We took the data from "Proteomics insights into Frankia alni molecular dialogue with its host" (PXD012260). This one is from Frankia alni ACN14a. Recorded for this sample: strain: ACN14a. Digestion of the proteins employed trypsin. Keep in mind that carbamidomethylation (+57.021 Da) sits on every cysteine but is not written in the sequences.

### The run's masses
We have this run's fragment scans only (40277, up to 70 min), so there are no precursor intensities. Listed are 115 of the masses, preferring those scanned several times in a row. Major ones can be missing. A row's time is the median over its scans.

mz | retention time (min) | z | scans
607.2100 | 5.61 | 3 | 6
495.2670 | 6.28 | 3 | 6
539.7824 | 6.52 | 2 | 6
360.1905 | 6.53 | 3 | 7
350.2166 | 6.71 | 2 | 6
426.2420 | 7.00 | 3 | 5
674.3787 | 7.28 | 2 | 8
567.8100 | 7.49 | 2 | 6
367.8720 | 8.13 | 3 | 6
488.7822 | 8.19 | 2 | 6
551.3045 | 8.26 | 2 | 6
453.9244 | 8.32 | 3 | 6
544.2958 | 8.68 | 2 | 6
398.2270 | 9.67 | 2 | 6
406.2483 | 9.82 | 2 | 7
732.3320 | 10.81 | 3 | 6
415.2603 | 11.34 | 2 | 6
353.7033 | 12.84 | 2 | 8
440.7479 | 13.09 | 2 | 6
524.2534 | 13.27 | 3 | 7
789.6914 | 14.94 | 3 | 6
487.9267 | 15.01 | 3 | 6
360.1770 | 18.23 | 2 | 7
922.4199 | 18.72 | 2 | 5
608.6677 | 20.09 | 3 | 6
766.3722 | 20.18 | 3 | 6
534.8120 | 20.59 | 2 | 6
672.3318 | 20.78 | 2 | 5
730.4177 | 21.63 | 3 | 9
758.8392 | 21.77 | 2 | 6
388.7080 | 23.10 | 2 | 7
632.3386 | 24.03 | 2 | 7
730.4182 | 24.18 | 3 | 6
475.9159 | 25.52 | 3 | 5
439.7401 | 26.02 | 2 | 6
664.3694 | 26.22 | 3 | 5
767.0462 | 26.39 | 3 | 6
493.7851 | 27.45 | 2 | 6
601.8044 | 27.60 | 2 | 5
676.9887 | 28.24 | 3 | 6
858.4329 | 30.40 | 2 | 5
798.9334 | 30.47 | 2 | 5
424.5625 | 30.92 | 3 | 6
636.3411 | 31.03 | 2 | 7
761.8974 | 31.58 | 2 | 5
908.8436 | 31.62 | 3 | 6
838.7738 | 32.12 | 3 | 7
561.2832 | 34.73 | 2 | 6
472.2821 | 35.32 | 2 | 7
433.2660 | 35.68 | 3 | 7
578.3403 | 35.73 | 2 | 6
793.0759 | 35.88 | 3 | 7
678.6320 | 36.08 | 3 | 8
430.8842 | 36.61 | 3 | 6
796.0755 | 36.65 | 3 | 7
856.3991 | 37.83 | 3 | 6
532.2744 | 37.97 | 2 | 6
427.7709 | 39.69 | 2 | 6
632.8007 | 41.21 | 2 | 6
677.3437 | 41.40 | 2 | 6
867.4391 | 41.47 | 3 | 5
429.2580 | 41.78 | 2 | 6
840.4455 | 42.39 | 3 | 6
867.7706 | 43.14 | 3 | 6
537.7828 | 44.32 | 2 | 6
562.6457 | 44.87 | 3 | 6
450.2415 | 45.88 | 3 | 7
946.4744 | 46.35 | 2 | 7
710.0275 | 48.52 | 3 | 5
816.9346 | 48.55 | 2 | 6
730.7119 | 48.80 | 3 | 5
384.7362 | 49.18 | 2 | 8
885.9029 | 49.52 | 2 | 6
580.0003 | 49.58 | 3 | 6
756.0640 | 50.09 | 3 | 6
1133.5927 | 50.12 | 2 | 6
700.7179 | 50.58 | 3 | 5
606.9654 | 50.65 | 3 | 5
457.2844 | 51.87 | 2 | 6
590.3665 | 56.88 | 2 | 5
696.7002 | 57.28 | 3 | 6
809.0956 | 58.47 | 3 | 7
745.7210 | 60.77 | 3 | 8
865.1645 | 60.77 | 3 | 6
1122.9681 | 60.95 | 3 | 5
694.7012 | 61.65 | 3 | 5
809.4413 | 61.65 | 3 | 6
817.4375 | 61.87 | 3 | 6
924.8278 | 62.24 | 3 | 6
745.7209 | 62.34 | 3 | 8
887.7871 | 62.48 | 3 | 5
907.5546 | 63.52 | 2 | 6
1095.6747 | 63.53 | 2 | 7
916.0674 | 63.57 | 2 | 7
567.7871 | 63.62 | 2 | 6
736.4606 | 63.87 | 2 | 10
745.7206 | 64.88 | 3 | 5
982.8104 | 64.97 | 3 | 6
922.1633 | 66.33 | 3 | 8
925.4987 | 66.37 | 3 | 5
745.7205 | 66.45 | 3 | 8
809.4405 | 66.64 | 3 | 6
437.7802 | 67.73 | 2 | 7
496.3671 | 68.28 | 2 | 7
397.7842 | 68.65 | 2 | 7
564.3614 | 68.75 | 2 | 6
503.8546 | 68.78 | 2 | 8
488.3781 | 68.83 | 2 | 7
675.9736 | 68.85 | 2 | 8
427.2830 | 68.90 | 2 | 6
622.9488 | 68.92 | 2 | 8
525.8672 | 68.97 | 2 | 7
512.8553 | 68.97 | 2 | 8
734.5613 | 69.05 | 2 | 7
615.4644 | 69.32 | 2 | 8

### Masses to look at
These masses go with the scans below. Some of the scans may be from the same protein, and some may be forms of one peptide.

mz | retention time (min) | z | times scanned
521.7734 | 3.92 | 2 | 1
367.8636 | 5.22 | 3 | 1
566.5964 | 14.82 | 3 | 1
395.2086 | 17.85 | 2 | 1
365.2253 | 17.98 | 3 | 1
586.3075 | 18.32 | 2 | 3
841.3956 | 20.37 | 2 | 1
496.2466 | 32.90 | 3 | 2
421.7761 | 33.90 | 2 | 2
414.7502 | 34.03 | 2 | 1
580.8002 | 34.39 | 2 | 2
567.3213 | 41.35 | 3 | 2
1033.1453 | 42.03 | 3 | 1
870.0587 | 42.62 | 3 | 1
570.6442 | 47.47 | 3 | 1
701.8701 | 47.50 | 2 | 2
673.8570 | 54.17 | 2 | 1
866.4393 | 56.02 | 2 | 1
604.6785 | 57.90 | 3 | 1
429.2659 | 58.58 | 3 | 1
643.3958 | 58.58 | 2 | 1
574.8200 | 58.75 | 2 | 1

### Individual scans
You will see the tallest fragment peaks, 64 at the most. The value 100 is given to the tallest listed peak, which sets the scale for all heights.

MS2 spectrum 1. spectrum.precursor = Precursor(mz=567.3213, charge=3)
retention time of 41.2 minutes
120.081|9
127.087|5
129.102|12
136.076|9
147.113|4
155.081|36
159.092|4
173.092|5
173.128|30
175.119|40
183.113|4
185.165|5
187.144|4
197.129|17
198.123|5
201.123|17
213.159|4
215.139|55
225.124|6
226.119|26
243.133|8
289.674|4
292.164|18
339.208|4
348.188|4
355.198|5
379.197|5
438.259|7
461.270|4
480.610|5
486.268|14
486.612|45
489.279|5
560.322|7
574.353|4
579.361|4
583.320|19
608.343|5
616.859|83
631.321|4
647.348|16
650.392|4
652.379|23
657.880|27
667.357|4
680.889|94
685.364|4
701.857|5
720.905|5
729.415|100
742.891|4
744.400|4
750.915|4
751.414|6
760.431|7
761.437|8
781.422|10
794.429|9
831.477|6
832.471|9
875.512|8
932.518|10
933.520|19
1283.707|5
Peptide call: ELPGAPVRVPTPPVDR
ID confidence: confident, 99%
Source protein: Phenylalanine--tRNA ligase beta subunit (pheT, Q0RFA4)
Peaks accounted for:
int(PG-CO)	127.09
int(PG)	155.08
y1	175.12
int(PV)	197.13
a2	215.14
b2-H2O	225.12
int(PGA)	226.12
b2	243.13
y5++	292.16
b4-H2O	379.20
y4	486.27
y14+++	486.61
y5	583.32
y11-NH3++	608.34
y11++	616.86
y12++	652.38
y13++	680.89
y14-NH3++	720.91
y14++	729.42
y7	781.42

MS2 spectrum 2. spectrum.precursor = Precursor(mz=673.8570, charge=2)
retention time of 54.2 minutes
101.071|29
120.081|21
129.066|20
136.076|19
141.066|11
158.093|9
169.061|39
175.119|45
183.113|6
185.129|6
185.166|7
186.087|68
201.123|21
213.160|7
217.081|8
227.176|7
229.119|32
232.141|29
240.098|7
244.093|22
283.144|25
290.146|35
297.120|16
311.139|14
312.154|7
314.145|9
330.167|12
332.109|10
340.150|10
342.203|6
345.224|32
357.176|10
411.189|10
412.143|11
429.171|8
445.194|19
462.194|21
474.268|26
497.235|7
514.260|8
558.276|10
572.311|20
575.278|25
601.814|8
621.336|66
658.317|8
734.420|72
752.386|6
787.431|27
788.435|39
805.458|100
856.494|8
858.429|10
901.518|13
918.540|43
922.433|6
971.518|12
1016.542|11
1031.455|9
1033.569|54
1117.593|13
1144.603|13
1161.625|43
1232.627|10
Peptide call: GQQDLALFEIGR
ID confidence: confident, 99%
Source protein: Phenylalanine--tRNA ligase beta subunit (pheT, Q0RFA4)
Peaks accounted for:
imm Q	101.07
imm F	120.08
a2	158.09
b2-NH3	169.06
y1	175.12
int(LA)	185.13
b2	186.09
int(DL-CO)	201.12
int(DL)	229.12
y2	232.14
int(QD)	244.09
b3-NH3	297.12
b3	314.15
y3	345.22
int(QDL)	357.18
b4-NH3	412.14
b4	429.17
y4	474.27
y10-H2O++	572.31
y5	621.34
y6	734.42
y7-NH3	788.44
y7	805.46
y8-NH3	901.52
y8	918.54
y9-NH3	1016.54
y9	1033.57
y10-NH3	1144.60
y10	1161.63

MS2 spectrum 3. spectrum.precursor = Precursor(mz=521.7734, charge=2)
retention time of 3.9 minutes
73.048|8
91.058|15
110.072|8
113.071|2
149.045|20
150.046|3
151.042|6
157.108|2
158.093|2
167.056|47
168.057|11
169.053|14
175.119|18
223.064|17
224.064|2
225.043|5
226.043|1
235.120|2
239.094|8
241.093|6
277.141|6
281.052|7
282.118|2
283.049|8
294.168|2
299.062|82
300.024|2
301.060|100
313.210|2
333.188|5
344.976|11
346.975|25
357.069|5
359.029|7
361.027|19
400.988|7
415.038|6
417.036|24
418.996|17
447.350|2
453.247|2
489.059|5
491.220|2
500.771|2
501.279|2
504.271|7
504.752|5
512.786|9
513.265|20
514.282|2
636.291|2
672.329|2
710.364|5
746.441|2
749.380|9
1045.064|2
Peptide call: HRLSSEASR
ID confidence: fairly confident, 90%
Source protein: Phenylalanine--tRNA ligase beta subunit (pheT, Q0RFA4)
Peaks accounted for:
imm H	110.07
y1-H2O	157.11
y1-NH3	158.09
y1	175.12
b2-NH3	277.14
b2	294.17
y3	333.19
y8++	453.25
precursor-NH3++	513.27
y6	636.29
b6	710.36
y7	749.38

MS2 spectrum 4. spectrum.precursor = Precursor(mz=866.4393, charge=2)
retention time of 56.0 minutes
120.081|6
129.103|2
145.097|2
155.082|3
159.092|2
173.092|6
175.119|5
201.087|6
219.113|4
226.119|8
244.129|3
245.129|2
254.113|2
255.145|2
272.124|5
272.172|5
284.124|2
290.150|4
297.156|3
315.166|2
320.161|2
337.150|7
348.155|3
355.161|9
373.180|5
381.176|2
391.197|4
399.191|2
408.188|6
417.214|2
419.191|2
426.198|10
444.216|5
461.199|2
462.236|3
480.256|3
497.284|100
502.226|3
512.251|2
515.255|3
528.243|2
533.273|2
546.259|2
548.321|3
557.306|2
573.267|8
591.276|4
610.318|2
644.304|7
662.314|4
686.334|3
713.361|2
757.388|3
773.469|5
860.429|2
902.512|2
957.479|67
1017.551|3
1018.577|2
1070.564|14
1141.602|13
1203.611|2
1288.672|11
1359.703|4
Peptide call: EAATAFALPFTDPGAPR
ID confidence: confident, 99%
Source protein: Phenylalanine--tRNA ligase beta subunit (pheT, Q0RFA4)
Peaks accounted for:
imm F	120.08
int(PG)	155.08
a2	173.09
y1	175.12
b2	201.09
int(AF)	219.11
int(PGA)	226.12
a3	244.13
int(PF)	245.13
b3-H2O	254.11
y2-NH3	255.15
b3	272.12
y2	272.17
int(AFA)	290.15
int(AATA)	315.17
int(TAF)	320.16
b4-H2O	355.16
int(ATAF)	391.20
b5-H2O	426.20
y5-NH3	480.26
y5	497.28
b6-H2O	573.27
b6	591.28
b7-H2O	644.30
b7	662.31
y7	713.36
b8-H2O	757.39
y8	860.43
y9	957.48
y10	1070.56
y11	1141.60
y12	1288.67
y13	1359.70

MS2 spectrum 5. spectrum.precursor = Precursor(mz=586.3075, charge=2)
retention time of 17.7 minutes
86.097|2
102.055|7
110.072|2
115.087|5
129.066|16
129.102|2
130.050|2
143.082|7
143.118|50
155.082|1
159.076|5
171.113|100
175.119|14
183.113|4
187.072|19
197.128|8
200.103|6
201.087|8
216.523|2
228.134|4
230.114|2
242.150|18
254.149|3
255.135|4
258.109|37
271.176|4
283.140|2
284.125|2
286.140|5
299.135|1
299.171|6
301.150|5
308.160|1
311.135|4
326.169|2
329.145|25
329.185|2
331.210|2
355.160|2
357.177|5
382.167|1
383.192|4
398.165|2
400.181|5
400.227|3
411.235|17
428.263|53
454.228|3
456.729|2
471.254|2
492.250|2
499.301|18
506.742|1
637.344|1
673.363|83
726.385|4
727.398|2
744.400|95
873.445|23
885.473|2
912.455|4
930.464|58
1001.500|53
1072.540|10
Peptide call: VAAGEASSAPGVR
ID confidence: confident, 99%
Source protein: Phenylalanine--tRNA ligase beta subunit (pheT, Q0RFA4)
Peaks accounted for:
imm E	102.06
int(AA-CO)	115.09
int(AG)	129.07
int(AA)	143.08
a2	143.12
int(PG)	155.08
int(AS)	159.08
b2	171.11
y1	175.12
int(GE)	187.07
int(AAG)	200.10
int(EA)	201.09
b3	242.15
int(PGV)	254.15
int(AGE)	258.11
a4	271.18
b4	299.17
int(AAGE)	329.15
y3	331.21
y4-NH3	411.24
y4	428.26
y10-H2O++	456.73
y11-H2O++	492.25
y5	499.30
y7	673.36
y8-H2O	726.39
y8	744.40
y9	873.45
y10-H2O	912.46
y10	930.46
y11	1001.50
y12	1072.54

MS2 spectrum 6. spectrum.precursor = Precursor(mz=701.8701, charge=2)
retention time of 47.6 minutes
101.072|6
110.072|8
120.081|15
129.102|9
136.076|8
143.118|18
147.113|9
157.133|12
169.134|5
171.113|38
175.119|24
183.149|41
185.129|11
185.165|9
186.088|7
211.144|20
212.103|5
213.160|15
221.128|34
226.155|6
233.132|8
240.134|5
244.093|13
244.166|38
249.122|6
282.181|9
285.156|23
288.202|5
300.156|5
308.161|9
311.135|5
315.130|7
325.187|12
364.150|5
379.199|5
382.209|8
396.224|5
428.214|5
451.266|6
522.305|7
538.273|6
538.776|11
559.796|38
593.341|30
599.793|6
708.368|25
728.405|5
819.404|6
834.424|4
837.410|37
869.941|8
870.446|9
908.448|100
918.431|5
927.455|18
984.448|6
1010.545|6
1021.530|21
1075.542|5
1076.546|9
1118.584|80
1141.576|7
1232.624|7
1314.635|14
Peptide call: VANPIAEDAAYLR
ID confidence: confident, 99%
Source protein: Phenylalanine--tRNA ligase beta subunit (pheT, Q0RFA4)
Peaks accounted for:
imm Y	136.08
a2	143.12
int(IA-CO)	157.13
b2	171.11
y1	175.12
int(PI-CO)	183.15
int(IA)	185.13
int(AN)	186.09
int(PI)	211.14
int(NP)	212.10
int(PIA)	282.18
b3	285.16
y2	288.20
int(NPI)	325.19
b4	382.21
int(ANPI)	396.22
y3	451.27
y4	522.31
y10++	559.80
y5	593.34
y6	708.37
y7-H2O	819.40
y7	837.41
y8	908.45
y9	1021.53
y10	1118.58
y11	1232.62

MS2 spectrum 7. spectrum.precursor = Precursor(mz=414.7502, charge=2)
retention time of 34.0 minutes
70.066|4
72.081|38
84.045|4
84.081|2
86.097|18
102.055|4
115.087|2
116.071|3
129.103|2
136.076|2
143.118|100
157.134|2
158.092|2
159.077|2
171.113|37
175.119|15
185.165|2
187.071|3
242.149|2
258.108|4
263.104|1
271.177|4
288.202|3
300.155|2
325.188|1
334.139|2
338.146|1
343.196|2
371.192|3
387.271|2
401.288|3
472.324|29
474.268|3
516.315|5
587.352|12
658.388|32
Peptide call: AVADALIR
ID confidence: confident, 99%
Source protein: Phenylalanine--tRNA ligase beta subunit (pheT, Q0RFA4)
Peaks accounted for:
imm V	72.08
imm L/I	86.10
a2	143.12
y1-NH3	158.09
int(AD-CO)	159.08
b2	171.11
y1	175.12
int(AD)	187.07
b3	242.15
int(ADA)	258.11
y2-NH3	271.18
y2	288.20
int(DAL)	300.16
int(ADAL)	371.19
y3	401.29
y4	472.32
y5	587.35
y6	658.39

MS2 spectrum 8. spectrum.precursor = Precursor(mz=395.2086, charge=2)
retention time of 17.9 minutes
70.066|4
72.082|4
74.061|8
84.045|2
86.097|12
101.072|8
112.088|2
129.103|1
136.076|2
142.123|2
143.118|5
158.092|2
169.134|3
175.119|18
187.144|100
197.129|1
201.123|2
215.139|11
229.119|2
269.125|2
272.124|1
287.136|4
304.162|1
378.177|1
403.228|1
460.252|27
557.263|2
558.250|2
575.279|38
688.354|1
Peptide call: TLDGVER
ID confidence: confident, 99%
Source protein: Phenylalanine--tRNA ligase beta subunit (pheT, Q0RFA4)
Peaks accounted for:
imm V	72.08
a1	74.06
imm E-H2O	84.05
imm L/I	86.10
imm R-NH3	112.09
y1-NH3	158.09
y1	175.12
a2	187.14
b2-H2O	197.13
int(LD-CO)	201.12
b2	215.14
int(LD)	229.12
int(DGV)	272.12
y2-NH3	287.14
y2	304.16
y3	403.23
y4	460.25
y5-H2O	557.26
y5-NH3	558.25
y5	575.28

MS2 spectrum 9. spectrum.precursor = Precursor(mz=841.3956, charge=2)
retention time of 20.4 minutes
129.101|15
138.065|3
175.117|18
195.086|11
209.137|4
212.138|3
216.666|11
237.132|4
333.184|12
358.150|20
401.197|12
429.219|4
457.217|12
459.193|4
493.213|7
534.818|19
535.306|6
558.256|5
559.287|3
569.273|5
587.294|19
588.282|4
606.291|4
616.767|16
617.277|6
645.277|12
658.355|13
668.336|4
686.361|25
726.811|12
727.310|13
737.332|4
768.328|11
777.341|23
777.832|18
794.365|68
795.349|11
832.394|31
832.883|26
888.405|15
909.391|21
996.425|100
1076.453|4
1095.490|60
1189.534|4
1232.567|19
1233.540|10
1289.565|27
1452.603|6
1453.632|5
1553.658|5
Peptide call: KTYGHVSDGMICSAR
ID confidence: confident, 99%
Source protein: Phenylalanine--tRNA ligase beta subunit (pheT, Q0RFA4)
Peaks accounted for:
y1	175.12
int(GH)	195.09
int(HV-CO)	209.14
b2-H2O	212.14
int(HV)	237.13
y3	333.18
int(YGHV)	457.22
int(TYGH)	459.19
y4	493.21
b5-H2O	569.27
b5	587.29
y5-H2O	588.28
y5	606.29
y11++	616.77
y12++	645.28
a6	658.36
b6-H2O	668.34
b6	686.36
y13++	726.81
y13++ isotope	727.31
y6	737.33
y14-H2O++	768.33
y14++	777.34
y7	794.37
precursor-H2O++	832.39
precursor-NH3++	832.88
b8	888.41
y8	909.39
y9	996.43
b10	1076.45
y10	1095.49
b11	1189.53
y11	1232.57
y12	1289.57
y13	1452.60
y14	1553.66

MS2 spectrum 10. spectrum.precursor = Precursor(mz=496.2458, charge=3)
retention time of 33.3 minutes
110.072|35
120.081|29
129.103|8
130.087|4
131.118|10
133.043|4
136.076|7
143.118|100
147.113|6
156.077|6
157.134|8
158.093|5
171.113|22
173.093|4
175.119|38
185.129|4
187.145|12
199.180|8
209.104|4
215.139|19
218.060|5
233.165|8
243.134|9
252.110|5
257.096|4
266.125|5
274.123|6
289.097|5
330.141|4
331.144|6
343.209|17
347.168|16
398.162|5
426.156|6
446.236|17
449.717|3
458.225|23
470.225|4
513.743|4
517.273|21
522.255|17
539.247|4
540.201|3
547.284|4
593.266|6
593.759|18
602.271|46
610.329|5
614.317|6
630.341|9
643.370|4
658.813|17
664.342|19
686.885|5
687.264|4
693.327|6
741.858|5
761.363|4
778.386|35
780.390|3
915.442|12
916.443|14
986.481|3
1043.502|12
Peptide call: GIICGAHNFAVGDR
ID confidence: confident, 99%
Source protein: Phenylalanine--tRNA ligase beta subunit (pheT, Q0RFA4)
Peaks accounted for:
imm H	110.07
imm F	120.08
imm C(cam)	133.04
a2	143.12
y1-NH3	158.09
b2	171.11
y1	175.12
int(AH)	209.10
int(CG)	218.06
int(HN)	252.11
int(GAH)	266.13
int(IC)	274.12
int(CGA)	289.10
y3-NH3	330.14
int(ICG)	331.14
y3	347.17
int(CGAH)	426.16
y4	446.24
y8-NH3++	449.72
y8++	458.23
y10-NH3++	513.74
y5	517.27
y10++	522.26
y11-H2O++	593.27
y11-NH3++	593.76
y11++	602.27
y12++	658.81
y6	664.34
y7-NH3	761.36
y7	778.39
y8	915.44
y9	986.48
y10	1043.50

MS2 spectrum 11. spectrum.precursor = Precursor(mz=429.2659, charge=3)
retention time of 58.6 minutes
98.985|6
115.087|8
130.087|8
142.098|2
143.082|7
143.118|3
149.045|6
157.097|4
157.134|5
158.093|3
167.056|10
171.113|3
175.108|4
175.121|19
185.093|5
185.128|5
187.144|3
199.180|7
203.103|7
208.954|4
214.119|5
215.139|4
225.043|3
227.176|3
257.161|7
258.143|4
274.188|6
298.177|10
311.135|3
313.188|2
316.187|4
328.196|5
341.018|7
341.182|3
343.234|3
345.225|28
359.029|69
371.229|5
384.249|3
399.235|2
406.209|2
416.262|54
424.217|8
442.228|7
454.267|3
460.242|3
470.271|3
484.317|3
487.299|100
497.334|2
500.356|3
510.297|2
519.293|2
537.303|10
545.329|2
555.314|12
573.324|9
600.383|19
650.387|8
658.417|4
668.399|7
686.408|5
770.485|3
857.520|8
Peptide call: TTLLSGLIAAAVR
ID confidence: confident, 99%
Source protein: Phenylalanine--tRNA ligase beta subunit (pheT, Q0RFA4)
Peaks accounted for:
int(AA-CO)	115.09
int(AA)	143.08
int(GL-CO)	143.12
int(IA-CO)	157.13
y1-NH3	158.09
int(GL)	171.11
a2	175.11
y1	175.12
b2-H2O	185.09
int(IA)	185.13
int(TL-CO)	187.14
int(LL-CO)	199.18
b2	203.10
int(AAA)	214.12
int(TL)	215.14
int(LL)	227.18
y2-NH3	257.16
int(LSG)	258.14
y2	274.19
b3-H2O	298.18
int(AAAV)	313.19
b3	316.19
y3-NH3	328.20
y3	345.23
int(LLSG)	371.23
y4-NH3	399.24
y4	416.26
y5-NH3	470.27
y5	487.30
a6	545.33
b6-H2O	555.31
b6	573.32
y6	600.38
a7	658.42
b7-H2O	668.40
b7	686.41
y8	770.49
y9	857.52

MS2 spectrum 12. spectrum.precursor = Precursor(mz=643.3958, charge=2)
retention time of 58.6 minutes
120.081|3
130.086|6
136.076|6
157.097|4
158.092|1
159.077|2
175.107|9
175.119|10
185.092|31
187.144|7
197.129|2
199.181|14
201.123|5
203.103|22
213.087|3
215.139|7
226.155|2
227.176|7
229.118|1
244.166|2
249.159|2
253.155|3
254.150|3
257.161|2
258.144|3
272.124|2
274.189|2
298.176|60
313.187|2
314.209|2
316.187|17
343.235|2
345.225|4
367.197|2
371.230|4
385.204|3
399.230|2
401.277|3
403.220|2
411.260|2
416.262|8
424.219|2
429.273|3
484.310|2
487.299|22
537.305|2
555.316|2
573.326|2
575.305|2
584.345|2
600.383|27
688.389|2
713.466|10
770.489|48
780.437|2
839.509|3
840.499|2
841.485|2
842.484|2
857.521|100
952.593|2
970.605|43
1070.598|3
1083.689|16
The same neutral mass as scan 11, in a different charge state and at about the same time. Shared peaks include that scan's y1, y2, y3, y4, y5, y6, y8 and y9.
Peptide call: TTLLSGLIAAAVR
ID confidence: confident, 99%
Source protein: Phenylalanine--tRNA ligase beta subunit (pheT, Q0RFA4)
Peaks accounted for:
y1-NH3	158.09
a2	175.11
y1	175.12
b2-H2O	185.09
int(TL-CO)	187.14
int(TL-H2O)	197.13
int(LL-CO)	199.18
int(LS)	201.12
b2	203.10
int(TL)	215.14
int(LL)	227.18
y2-NH3	257.16
int(LSG)	258.14
y2	274.19
b3-H2O	298.18
int(AAAV)	313.19
int(LLS)	314.21
b3	316.19
y3	345.23
int(LLSG)	371.23
a4	401.28
b4-H2O	411.26
y4	416.26
b4	429.27
y5	487.30
b6-H2O	555.32
b6	573.33
y6	600.38
y7	713.47
y8	770.49
y9-H2O	839.51
y9-NH3	840.50
y9	857.52
y10-H2O	952.59
y10	970.61
y11	1083.69

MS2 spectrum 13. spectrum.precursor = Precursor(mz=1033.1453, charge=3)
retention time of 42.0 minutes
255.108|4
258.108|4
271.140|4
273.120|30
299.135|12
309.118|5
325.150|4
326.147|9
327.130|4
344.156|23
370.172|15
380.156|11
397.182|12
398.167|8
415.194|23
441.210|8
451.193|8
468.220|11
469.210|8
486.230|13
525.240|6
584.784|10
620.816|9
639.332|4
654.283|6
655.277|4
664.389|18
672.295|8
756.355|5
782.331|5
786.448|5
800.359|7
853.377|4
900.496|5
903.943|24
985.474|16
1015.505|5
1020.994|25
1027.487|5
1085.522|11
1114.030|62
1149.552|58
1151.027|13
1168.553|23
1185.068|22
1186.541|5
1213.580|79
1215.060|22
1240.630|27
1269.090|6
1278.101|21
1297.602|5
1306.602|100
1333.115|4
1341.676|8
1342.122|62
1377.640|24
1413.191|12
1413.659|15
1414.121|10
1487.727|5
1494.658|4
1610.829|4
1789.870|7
Peptide call: SGQAAAGEGAAGEAYPVVVEDTAGCDRYVAR
ID confidence: confident, 99%
Source protein: Phenylalanine--tRNA ligase beta subunit (pheT, Q0RFA4)
Peaks accounted for:
b3-H2O	255.11
int(AGE)	258.11
int(QAA)	271.14
b3	273.12
b4-H2O	326.15
b4-NH3	327.13
b4	344.16
b5-H2O	397.18
b5-NH3	398.17
b5	415.19
b6-H2O	468.22
b6-NH3	469.21
b6	486.23
b7-H2O	525.24
y10++	584.78
int(PVVVED)	639.33
b8-H2O	654.28
b8-NH3	655.28
y5	664.39
b8	672.30
y13++	756.36
b10-H2O	782.33
b10	800.36
b11-H2O	853.38
y16++	903.94
y17++	985.47
y18++	1020.99
precursor-NH3+++	1027.49
y19++	1085.52
y20++	1114.03
y21++	1149.55
y10	1168.55
y22++	1185.07
y23++	1213.58
y24-H2O++	1269.09
y24++	1278.10
y25-H2O++	1297.60
y25++	1306.60
y26-H2O++	1333.12
y26++	1342.12
y27++	1377.64
y13-NH3	1494.66
y16-NH3	1789.87

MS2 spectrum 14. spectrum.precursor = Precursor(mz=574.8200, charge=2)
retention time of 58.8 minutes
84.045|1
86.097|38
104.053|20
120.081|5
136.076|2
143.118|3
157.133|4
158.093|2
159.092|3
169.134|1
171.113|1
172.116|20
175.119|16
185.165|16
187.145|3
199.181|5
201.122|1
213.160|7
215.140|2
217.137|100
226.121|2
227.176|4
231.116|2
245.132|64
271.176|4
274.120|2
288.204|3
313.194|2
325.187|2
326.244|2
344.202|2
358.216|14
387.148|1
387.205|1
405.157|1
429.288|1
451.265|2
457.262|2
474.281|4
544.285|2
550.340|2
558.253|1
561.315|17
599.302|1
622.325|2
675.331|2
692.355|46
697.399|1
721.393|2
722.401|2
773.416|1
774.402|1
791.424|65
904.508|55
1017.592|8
Peptide call: MLIVMSWLR
ID confidence: confident, 99%
Source protein: Phenylalanine--tRNA ligase beta subunit (pheT, Q0RFA4)
Peaks accounted for:
imm L/I	86.10
imm M	104.05
y1-NH3	158.09
imm W	159.09
y1	175.12
int(IV-CO)	185.17
int(LI-CO)	199.18
int(IV)	213.16
a2	217.14
int(LI)	227.18
int(VM)	231.12
b2	245.13
y2-NH3	271.18
int(SW)	274.12
y2	288.20
int(LIV)	326.24
int(IVM)	344.20
b3	358.22
int(MSW-H2O)	387.15
int(SWL)	387.21
int(MSW)	405.16
y3	474.28
y4-NH3	544.29
y4	561.32
y5-NH3	675.33
y5	692.36
y6-H2O	773.42
y6-NH3	774.40
y6	791.42
y7	904.51
y8	1017.59

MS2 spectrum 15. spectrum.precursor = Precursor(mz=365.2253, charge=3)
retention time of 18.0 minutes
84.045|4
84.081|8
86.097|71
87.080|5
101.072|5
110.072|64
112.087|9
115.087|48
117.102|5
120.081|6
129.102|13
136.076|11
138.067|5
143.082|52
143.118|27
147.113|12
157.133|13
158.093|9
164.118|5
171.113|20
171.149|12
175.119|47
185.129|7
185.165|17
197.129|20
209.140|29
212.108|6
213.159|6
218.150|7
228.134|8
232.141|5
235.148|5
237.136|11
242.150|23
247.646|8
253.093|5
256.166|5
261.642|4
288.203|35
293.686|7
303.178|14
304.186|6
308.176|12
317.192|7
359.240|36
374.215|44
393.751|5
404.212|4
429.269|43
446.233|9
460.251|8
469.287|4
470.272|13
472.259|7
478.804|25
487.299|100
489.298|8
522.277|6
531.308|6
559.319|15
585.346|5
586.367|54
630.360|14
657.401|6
Peptide call: HVAALLTGRR
ID confidence: confident, 99%
Source protein: Phenylalanine--tRNA ligase beta subunit (pheT, Q0RFA4)
Peaks accounted for:
imm L/I	86.10
imm H	110.07
imm R-NH3	112.09
y1-NH3	158.09
y1	175.12
a2	209.14
b2	237.14
int(AAL)	256.17
b3	308.18
y7++	393.75
y8++	429.27
y4-NH3	472.26
y9++	478.80
y5-NH3	585.35
Likely co-fragmented peptide: AAVLAAGR, 2+, precursor 364.72. Ions: b2 143.08, y2 232.14, b3 242.15, y3 303.18, y4 374.22, y5 487.30, y6 586.37, y7 657.40

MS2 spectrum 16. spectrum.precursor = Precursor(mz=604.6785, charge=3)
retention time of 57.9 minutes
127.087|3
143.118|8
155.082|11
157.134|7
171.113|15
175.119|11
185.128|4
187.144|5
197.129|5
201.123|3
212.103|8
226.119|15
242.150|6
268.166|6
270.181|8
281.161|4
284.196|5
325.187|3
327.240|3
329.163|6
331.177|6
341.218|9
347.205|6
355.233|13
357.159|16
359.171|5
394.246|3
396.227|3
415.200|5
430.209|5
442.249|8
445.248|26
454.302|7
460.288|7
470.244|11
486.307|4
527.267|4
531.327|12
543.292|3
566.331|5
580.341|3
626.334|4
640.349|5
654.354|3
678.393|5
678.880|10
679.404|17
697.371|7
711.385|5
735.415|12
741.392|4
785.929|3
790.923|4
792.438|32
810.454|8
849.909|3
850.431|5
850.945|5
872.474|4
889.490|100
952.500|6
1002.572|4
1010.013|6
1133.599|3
Peptide call: VAVALPGAMLPGGFAITAR
ID confidence: confident, 99%
Source protein: Phenylalanine--tRNA ligase beta subunit (pheT, Q0RFA4)
Peaks accounted for:
int(PG-CO)	127.09
a2	143.12
int(PG)	155.08
int(AL-CO)	157.13
b2	171.11
y1	175.12
int(AL)	185.13
int(PGG)	212.10
int(PGA)	226.12
int(AVA)	242.15
int(LPG)	268.17
b3	270.18
int(VAL)	284.20
int(LPGG)	325.19
b4	341.22
y3	347.21
int(AVAL)	355.23
int(PGAM)	357.16
int(PGGF)	359.17
int(PGGFA)	430.21
y9++	445.25
b5	454.30
y4	460.29
int(PGAML)	470.24
y5	531.33
int(PGGFAI)	543.29
y6	678.39
y7	735.42
y8	792.44
b9	810.45
y9	889.49
y10	1002.57

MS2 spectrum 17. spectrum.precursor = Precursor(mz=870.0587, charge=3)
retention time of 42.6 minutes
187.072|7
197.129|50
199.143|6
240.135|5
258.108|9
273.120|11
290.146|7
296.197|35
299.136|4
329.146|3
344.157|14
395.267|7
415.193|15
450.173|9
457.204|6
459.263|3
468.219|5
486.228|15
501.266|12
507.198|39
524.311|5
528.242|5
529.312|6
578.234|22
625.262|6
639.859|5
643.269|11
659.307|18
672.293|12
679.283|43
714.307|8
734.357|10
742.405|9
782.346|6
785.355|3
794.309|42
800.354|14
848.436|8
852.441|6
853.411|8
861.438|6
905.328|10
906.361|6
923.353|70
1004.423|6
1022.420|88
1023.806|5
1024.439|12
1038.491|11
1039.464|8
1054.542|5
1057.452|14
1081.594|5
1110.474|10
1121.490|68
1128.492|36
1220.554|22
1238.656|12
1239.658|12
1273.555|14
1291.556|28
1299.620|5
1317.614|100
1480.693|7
Compared with scan 13, the neutral mass is about 489.26 Da lighter. Shared peaks include that scan's b3, b4, b5, b6, b8 and b10. Moved by the same mass, divided by the ion's charge: that scan's y10 to 679.28 (y6 here), y16++ to 659.31 (y12++ here).
Peptide call: SGQAAAGEGAAGEAYPVVVEDTAGCDR
ID confidence: confident, 99%
Source protein: Phenylalanine--tRNA ligase beta subunit (pheT, Q0RFA4)
Peaks accounted for:
int(GE)	187.07
int(PV)	197.13
int(VV)	199.14
int(AGE)	258.11
b3	273.12
y2	290.15
int(PVV)	296.20
int(AAGE)	329.15
b4	344.16
int(PVVV)	395.27
b5	415.19
y3	450.17
int(YPVV)	459.26
b6-H2O	468.22
b6	486.23
y4	507.20
int(PVVVE)	524.31
y5	578.23
y12++	659.31
b8	672.29
y6	679.28
b10-H2O	782.35
y7	794.31
b10	800.35
y8	923.35
y9	1022.42
b13	1057.45
b14-H2O	1110.47
y10	1121.49
b14	1128.49
y11	1220.55
b15-H2O	1273.56
b15	1291.56
y12	1317.61

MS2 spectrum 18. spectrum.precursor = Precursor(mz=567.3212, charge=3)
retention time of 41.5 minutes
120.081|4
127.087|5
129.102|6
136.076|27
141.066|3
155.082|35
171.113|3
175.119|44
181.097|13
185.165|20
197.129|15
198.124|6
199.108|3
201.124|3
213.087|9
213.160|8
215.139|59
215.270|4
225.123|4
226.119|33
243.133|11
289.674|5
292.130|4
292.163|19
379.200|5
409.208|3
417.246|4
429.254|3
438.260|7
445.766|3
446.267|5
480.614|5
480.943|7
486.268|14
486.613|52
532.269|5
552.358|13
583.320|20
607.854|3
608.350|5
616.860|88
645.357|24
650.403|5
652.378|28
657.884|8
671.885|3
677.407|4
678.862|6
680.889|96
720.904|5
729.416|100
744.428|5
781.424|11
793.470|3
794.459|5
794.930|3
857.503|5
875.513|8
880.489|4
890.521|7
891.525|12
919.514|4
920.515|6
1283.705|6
Same precursor as scan 1 and at about the same time. Shared peaks include that scan's y5, y5++, y7, y11++, y12++, y13++, y14++ and y14+++.
Peptide call: ELPGAPVRVPTPPVDR
ID confidence: confident, 99%
Source protein: Phenylalanine--tRNA ligase beta subunit (pheT, Q0RFA4)
Peaks accounted for:
int(PG-CO)	127.09
int(PG)	155.08
int(PT-CO)	171.11
y1	175.12
int(PT-H2O)	181.10
int(PV)	197.13
int(PT)	199.11
a2	215.14
b2-H2O	225.12
int(PGA)	226.12
b2	243.13
y5++	292.16
b4-H2O	379.20
int(PPVD)	409.21
y4	486.27
y14+++	486.61
y5	583.32
b12++	607.85
y11-NH3++	608.35
y11++	616.86
int(PVRVPT)	650.40
y12++	652.38
y13-H2O++	671.89
y13++	680.89
y14-NH3++	720.90
y14++	729.42
y7	781.42
y8	880.49

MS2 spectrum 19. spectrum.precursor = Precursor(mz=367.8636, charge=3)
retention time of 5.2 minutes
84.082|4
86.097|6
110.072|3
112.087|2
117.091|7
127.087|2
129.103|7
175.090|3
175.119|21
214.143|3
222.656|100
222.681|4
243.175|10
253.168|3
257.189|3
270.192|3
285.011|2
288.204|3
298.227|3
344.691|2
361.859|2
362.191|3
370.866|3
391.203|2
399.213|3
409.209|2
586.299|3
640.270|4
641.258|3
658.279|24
Peptide call: QREEDLRR
ID confidence: confident, 99%
Source protein: GGDEF domain-containing protein (FRAAL0898, Q0RSA0)
Peaks accounted for:
imm L/I	86.10
imm R-NH3	112.09
y1	175.12
y3-NH3++	214.14
y3++	222.66
int(LR)	270.19
y5++	344.69
precursor-H2O+++	361.86
precursor-NH3+++	362.19
y6++	409.21
b5-H2O	640.27
b5-NH3	641.26
b5	658.28

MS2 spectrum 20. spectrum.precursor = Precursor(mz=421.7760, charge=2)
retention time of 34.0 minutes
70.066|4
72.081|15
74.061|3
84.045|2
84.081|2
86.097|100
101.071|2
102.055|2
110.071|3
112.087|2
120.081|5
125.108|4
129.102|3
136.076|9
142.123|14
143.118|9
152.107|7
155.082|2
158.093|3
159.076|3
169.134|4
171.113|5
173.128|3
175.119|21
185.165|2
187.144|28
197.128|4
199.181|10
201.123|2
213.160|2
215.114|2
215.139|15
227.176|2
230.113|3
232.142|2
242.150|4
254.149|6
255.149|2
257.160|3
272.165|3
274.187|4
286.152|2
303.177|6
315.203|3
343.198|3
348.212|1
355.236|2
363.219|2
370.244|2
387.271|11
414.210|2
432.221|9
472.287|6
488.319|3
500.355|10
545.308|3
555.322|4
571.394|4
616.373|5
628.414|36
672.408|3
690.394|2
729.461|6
Peptide call: LTGAIIVR
ID confidence: confident, 99%
Source protein: Phenylalanine--tRNA ligase beta subunit (pheT, Q0RFA4)
Peaks accounted for:
imm V	72.08
imm T	74.06
imm L/I	86.10
imm R-NH3	112.09
y1-NH3	158.09
int(TG)	159.08
y1	175.12
int(IV-CO)	185.17
a2	187.14
b2-H2O	197.13
int(II-CO)	199.18
int(IV)	213.16
b2	215.14
int(II)	227.18
int(TGA)	230.11
int(GAI)	242.15
b3-H2O	254.15
y2-NH3	257.16
y2	274.19
a4	315.20
b4	343.20
int(GAII)	355.24
y3-NH3	370.24
y3	387.27
y4	500.36
y5	571.39
y6	628.41
y7	729.46

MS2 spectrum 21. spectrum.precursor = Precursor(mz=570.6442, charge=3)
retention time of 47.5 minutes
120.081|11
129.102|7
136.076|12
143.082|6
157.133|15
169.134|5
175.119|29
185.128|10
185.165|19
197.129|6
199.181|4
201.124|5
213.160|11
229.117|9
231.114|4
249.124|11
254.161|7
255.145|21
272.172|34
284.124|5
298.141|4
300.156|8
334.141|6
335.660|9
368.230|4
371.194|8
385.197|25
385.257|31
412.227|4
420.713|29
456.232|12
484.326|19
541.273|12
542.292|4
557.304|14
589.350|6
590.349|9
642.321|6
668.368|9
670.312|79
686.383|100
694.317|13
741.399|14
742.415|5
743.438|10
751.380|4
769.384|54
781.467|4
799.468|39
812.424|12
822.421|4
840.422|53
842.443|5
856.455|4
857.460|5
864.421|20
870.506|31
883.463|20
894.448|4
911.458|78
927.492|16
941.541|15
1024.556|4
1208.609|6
Peptide call: RPSAEEVAALDSVLPR
ID confidence: confident, 99%
Source protein: Phenylalanine--tRNA ligase beta subunit (pheT, Q0RFA4)
Peaks accounted for:
int(AA)	143.08
int(AL-CO)	157.13
y1	175.12
int(AL)	185.13
int(VL-CO)	185.17
int(EV-CO)	201.12
int(VL)	213.16
int(EV)	229.12
b2	254.16
y2-NH3	255.15
y2	272.17
int(EVA)	300.16
b6++	335.66
y3-NH3	368.23
int(EVAA)	371.19
b7++	385.20
y3	385.26
b4	412.23
b8++	420.71
b9++	456.23
y4	484.33
b5	541.27
a6	642.32
y6-H2O	668.37
b6	670.31
y6	686.38
b7-H2O	751.38
b7	769.38
y7	799.47
a8	812.42
b8	840.42
y8	870.51
a9	883.46
b9	911.46
y9	941.54

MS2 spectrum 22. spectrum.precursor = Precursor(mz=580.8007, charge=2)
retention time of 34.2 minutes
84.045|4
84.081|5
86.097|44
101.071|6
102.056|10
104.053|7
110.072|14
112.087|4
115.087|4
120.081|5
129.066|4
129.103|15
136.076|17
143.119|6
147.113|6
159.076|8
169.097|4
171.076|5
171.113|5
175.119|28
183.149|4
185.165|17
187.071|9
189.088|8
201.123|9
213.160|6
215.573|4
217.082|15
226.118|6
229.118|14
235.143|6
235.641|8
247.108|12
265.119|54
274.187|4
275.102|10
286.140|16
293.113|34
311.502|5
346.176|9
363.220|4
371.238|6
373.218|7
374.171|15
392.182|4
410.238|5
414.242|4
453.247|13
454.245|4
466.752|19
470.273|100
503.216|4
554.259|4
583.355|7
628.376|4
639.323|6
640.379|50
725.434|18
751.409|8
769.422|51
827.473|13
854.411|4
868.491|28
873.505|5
Peptide call: EYVEGLPPTR
ID confidence: confident, 99%
Source protein: Phenylalanine--tRNA ligase beta subunit (pheT, Q0RFA4)
Peaks accounted for:
imm E-H2O	84.05
imm L/I	86.10
a1	102.06
imm R-NH3	112.09
imm Y	136.08
int(GL-CO)	143.12
int(EG-CO)	159.08
int(GL)	171.11
y1	175.12
int(EG)	187.07
int(VE-CO)	201.12
int(VE)	229.12
a2	265.12
b2-H2O	275.10
int(VEG)	286.14
b2	293.11
y3	373.22
b3-H2O	374.17
b3	392.18
y4-NH3	453.25
y4	470.27
b4-H2O	503.22
y5	583.36
y6	640.38
y7-H2O	751.41
y7	769.42
y8	868.49

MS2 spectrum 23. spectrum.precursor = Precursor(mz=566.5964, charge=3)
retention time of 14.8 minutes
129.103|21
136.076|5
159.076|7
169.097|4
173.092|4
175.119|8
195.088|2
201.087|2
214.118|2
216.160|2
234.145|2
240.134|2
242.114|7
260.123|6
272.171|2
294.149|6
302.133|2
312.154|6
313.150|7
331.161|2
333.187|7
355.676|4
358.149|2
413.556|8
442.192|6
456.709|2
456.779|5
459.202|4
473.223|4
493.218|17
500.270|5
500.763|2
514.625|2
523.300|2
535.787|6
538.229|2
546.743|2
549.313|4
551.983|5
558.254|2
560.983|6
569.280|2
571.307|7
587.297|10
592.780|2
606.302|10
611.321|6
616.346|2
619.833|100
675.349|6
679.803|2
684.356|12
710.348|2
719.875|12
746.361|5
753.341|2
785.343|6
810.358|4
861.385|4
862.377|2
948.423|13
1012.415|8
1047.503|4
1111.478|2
Relative to scan 9, this peptide measures about 15.99 Da heavier. Shared peaks include that scan's b5, y1, y3, y4 and y5. Moved by the same mass, divided by the ion's charge: that scan's y6 to 753.34, y7 to 810.36, y9 to 1012.42, y10 to 1111.48, y14++ to 785.34.
Peptide call: KTYGHVSDGM[Oxidation]ICSAR
ID confidence: confident, 99%
Source protein: Phenylalanine--tRNA ligase beta subunit (pheT, Q0RFA4)
Peaks accounted for:
imm Y	136.08
y1	175.12
b5++	294.15
int(VSD)	302.13
y3	333.19
int(YGH)	358.15
b9++	473.22
y4	493.22
b10-NH3++	538.23
b10++	546.74
b5-H2O	569.28
b5	587.30
y5	606.30
y7-CH4SO	746.36
y6	753.34
y14++	785.34
y7	810.36
y8-CH4SO	861.39
y9-CH4SO	948.42
y9	1012.42
y10	1111.48

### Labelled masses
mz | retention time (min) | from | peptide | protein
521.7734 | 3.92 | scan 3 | HRLSSEASR | pheT
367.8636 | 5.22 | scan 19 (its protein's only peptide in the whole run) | QREEDLRR | GGDEF domain-containing protein (Q0RSA0) (rests on one peptide)
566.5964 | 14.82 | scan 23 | KTYGHVSDGM[Oxidation]ICSAR | pheT
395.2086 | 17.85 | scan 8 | TLDGVER | pheT
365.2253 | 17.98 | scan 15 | HVAALLTGRR | pheT
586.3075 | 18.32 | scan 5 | VAAGEASSAPGVR | pheT
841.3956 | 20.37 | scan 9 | KTYGHVSDGMICSAR | pheT
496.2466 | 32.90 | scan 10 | GIICGAHNFAVGDR | pheT
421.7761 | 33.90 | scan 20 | LTGAIIVR | pheT
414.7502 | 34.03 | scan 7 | AVADALIR | pheT
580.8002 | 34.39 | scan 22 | EYVEGLPPTR | pheT
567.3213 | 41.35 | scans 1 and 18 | ELPGAPVRVPTPPVDR | pheT
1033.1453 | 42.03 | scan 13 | SGQAAAGEGAAGEAYPVVVEDTAGCDRYVAR | pheT
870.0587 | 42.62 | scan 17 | SGQAAAGEGAAGEAYPVVVEDTAGCDR | pheT
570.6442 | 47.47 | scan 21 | RPSAEEVAALDSVLPR | pheT
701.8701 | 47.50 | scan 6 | VANPIAEDAAYLR | pheT
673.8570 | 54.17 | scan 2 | GQQDLALFEIGR | pheT
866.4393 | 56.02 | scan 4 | EAATAFALPFTDPGAPR | pheT
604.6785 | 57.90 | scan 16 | VAVALPGAMLPGGFAITAR | pheT
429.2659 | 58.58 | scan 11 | TTLLSGLIAAAVR | pheT
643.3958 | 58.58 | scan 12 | TTLLSGLIAAAVR | pheT
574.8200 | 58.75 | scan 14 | MLIVMSWLR | pheT

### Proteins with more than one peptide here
- Scans 1, 2, 3, 4, 5, 6, 7, 8, 9, 10, 11, 12, 13, 14, 15, 16, 17, 18, 20, 21, 22 and 23: 19 peptides of Phenylalanine--tRNA ligase beta subunit (pheT, Q0RFA4). These scans cover residues 27-53, 96-156, 211-258, 311-318, 328-334, 389-397, 585-610, 615-626, 630-661 and 665-674 of its 871 residues.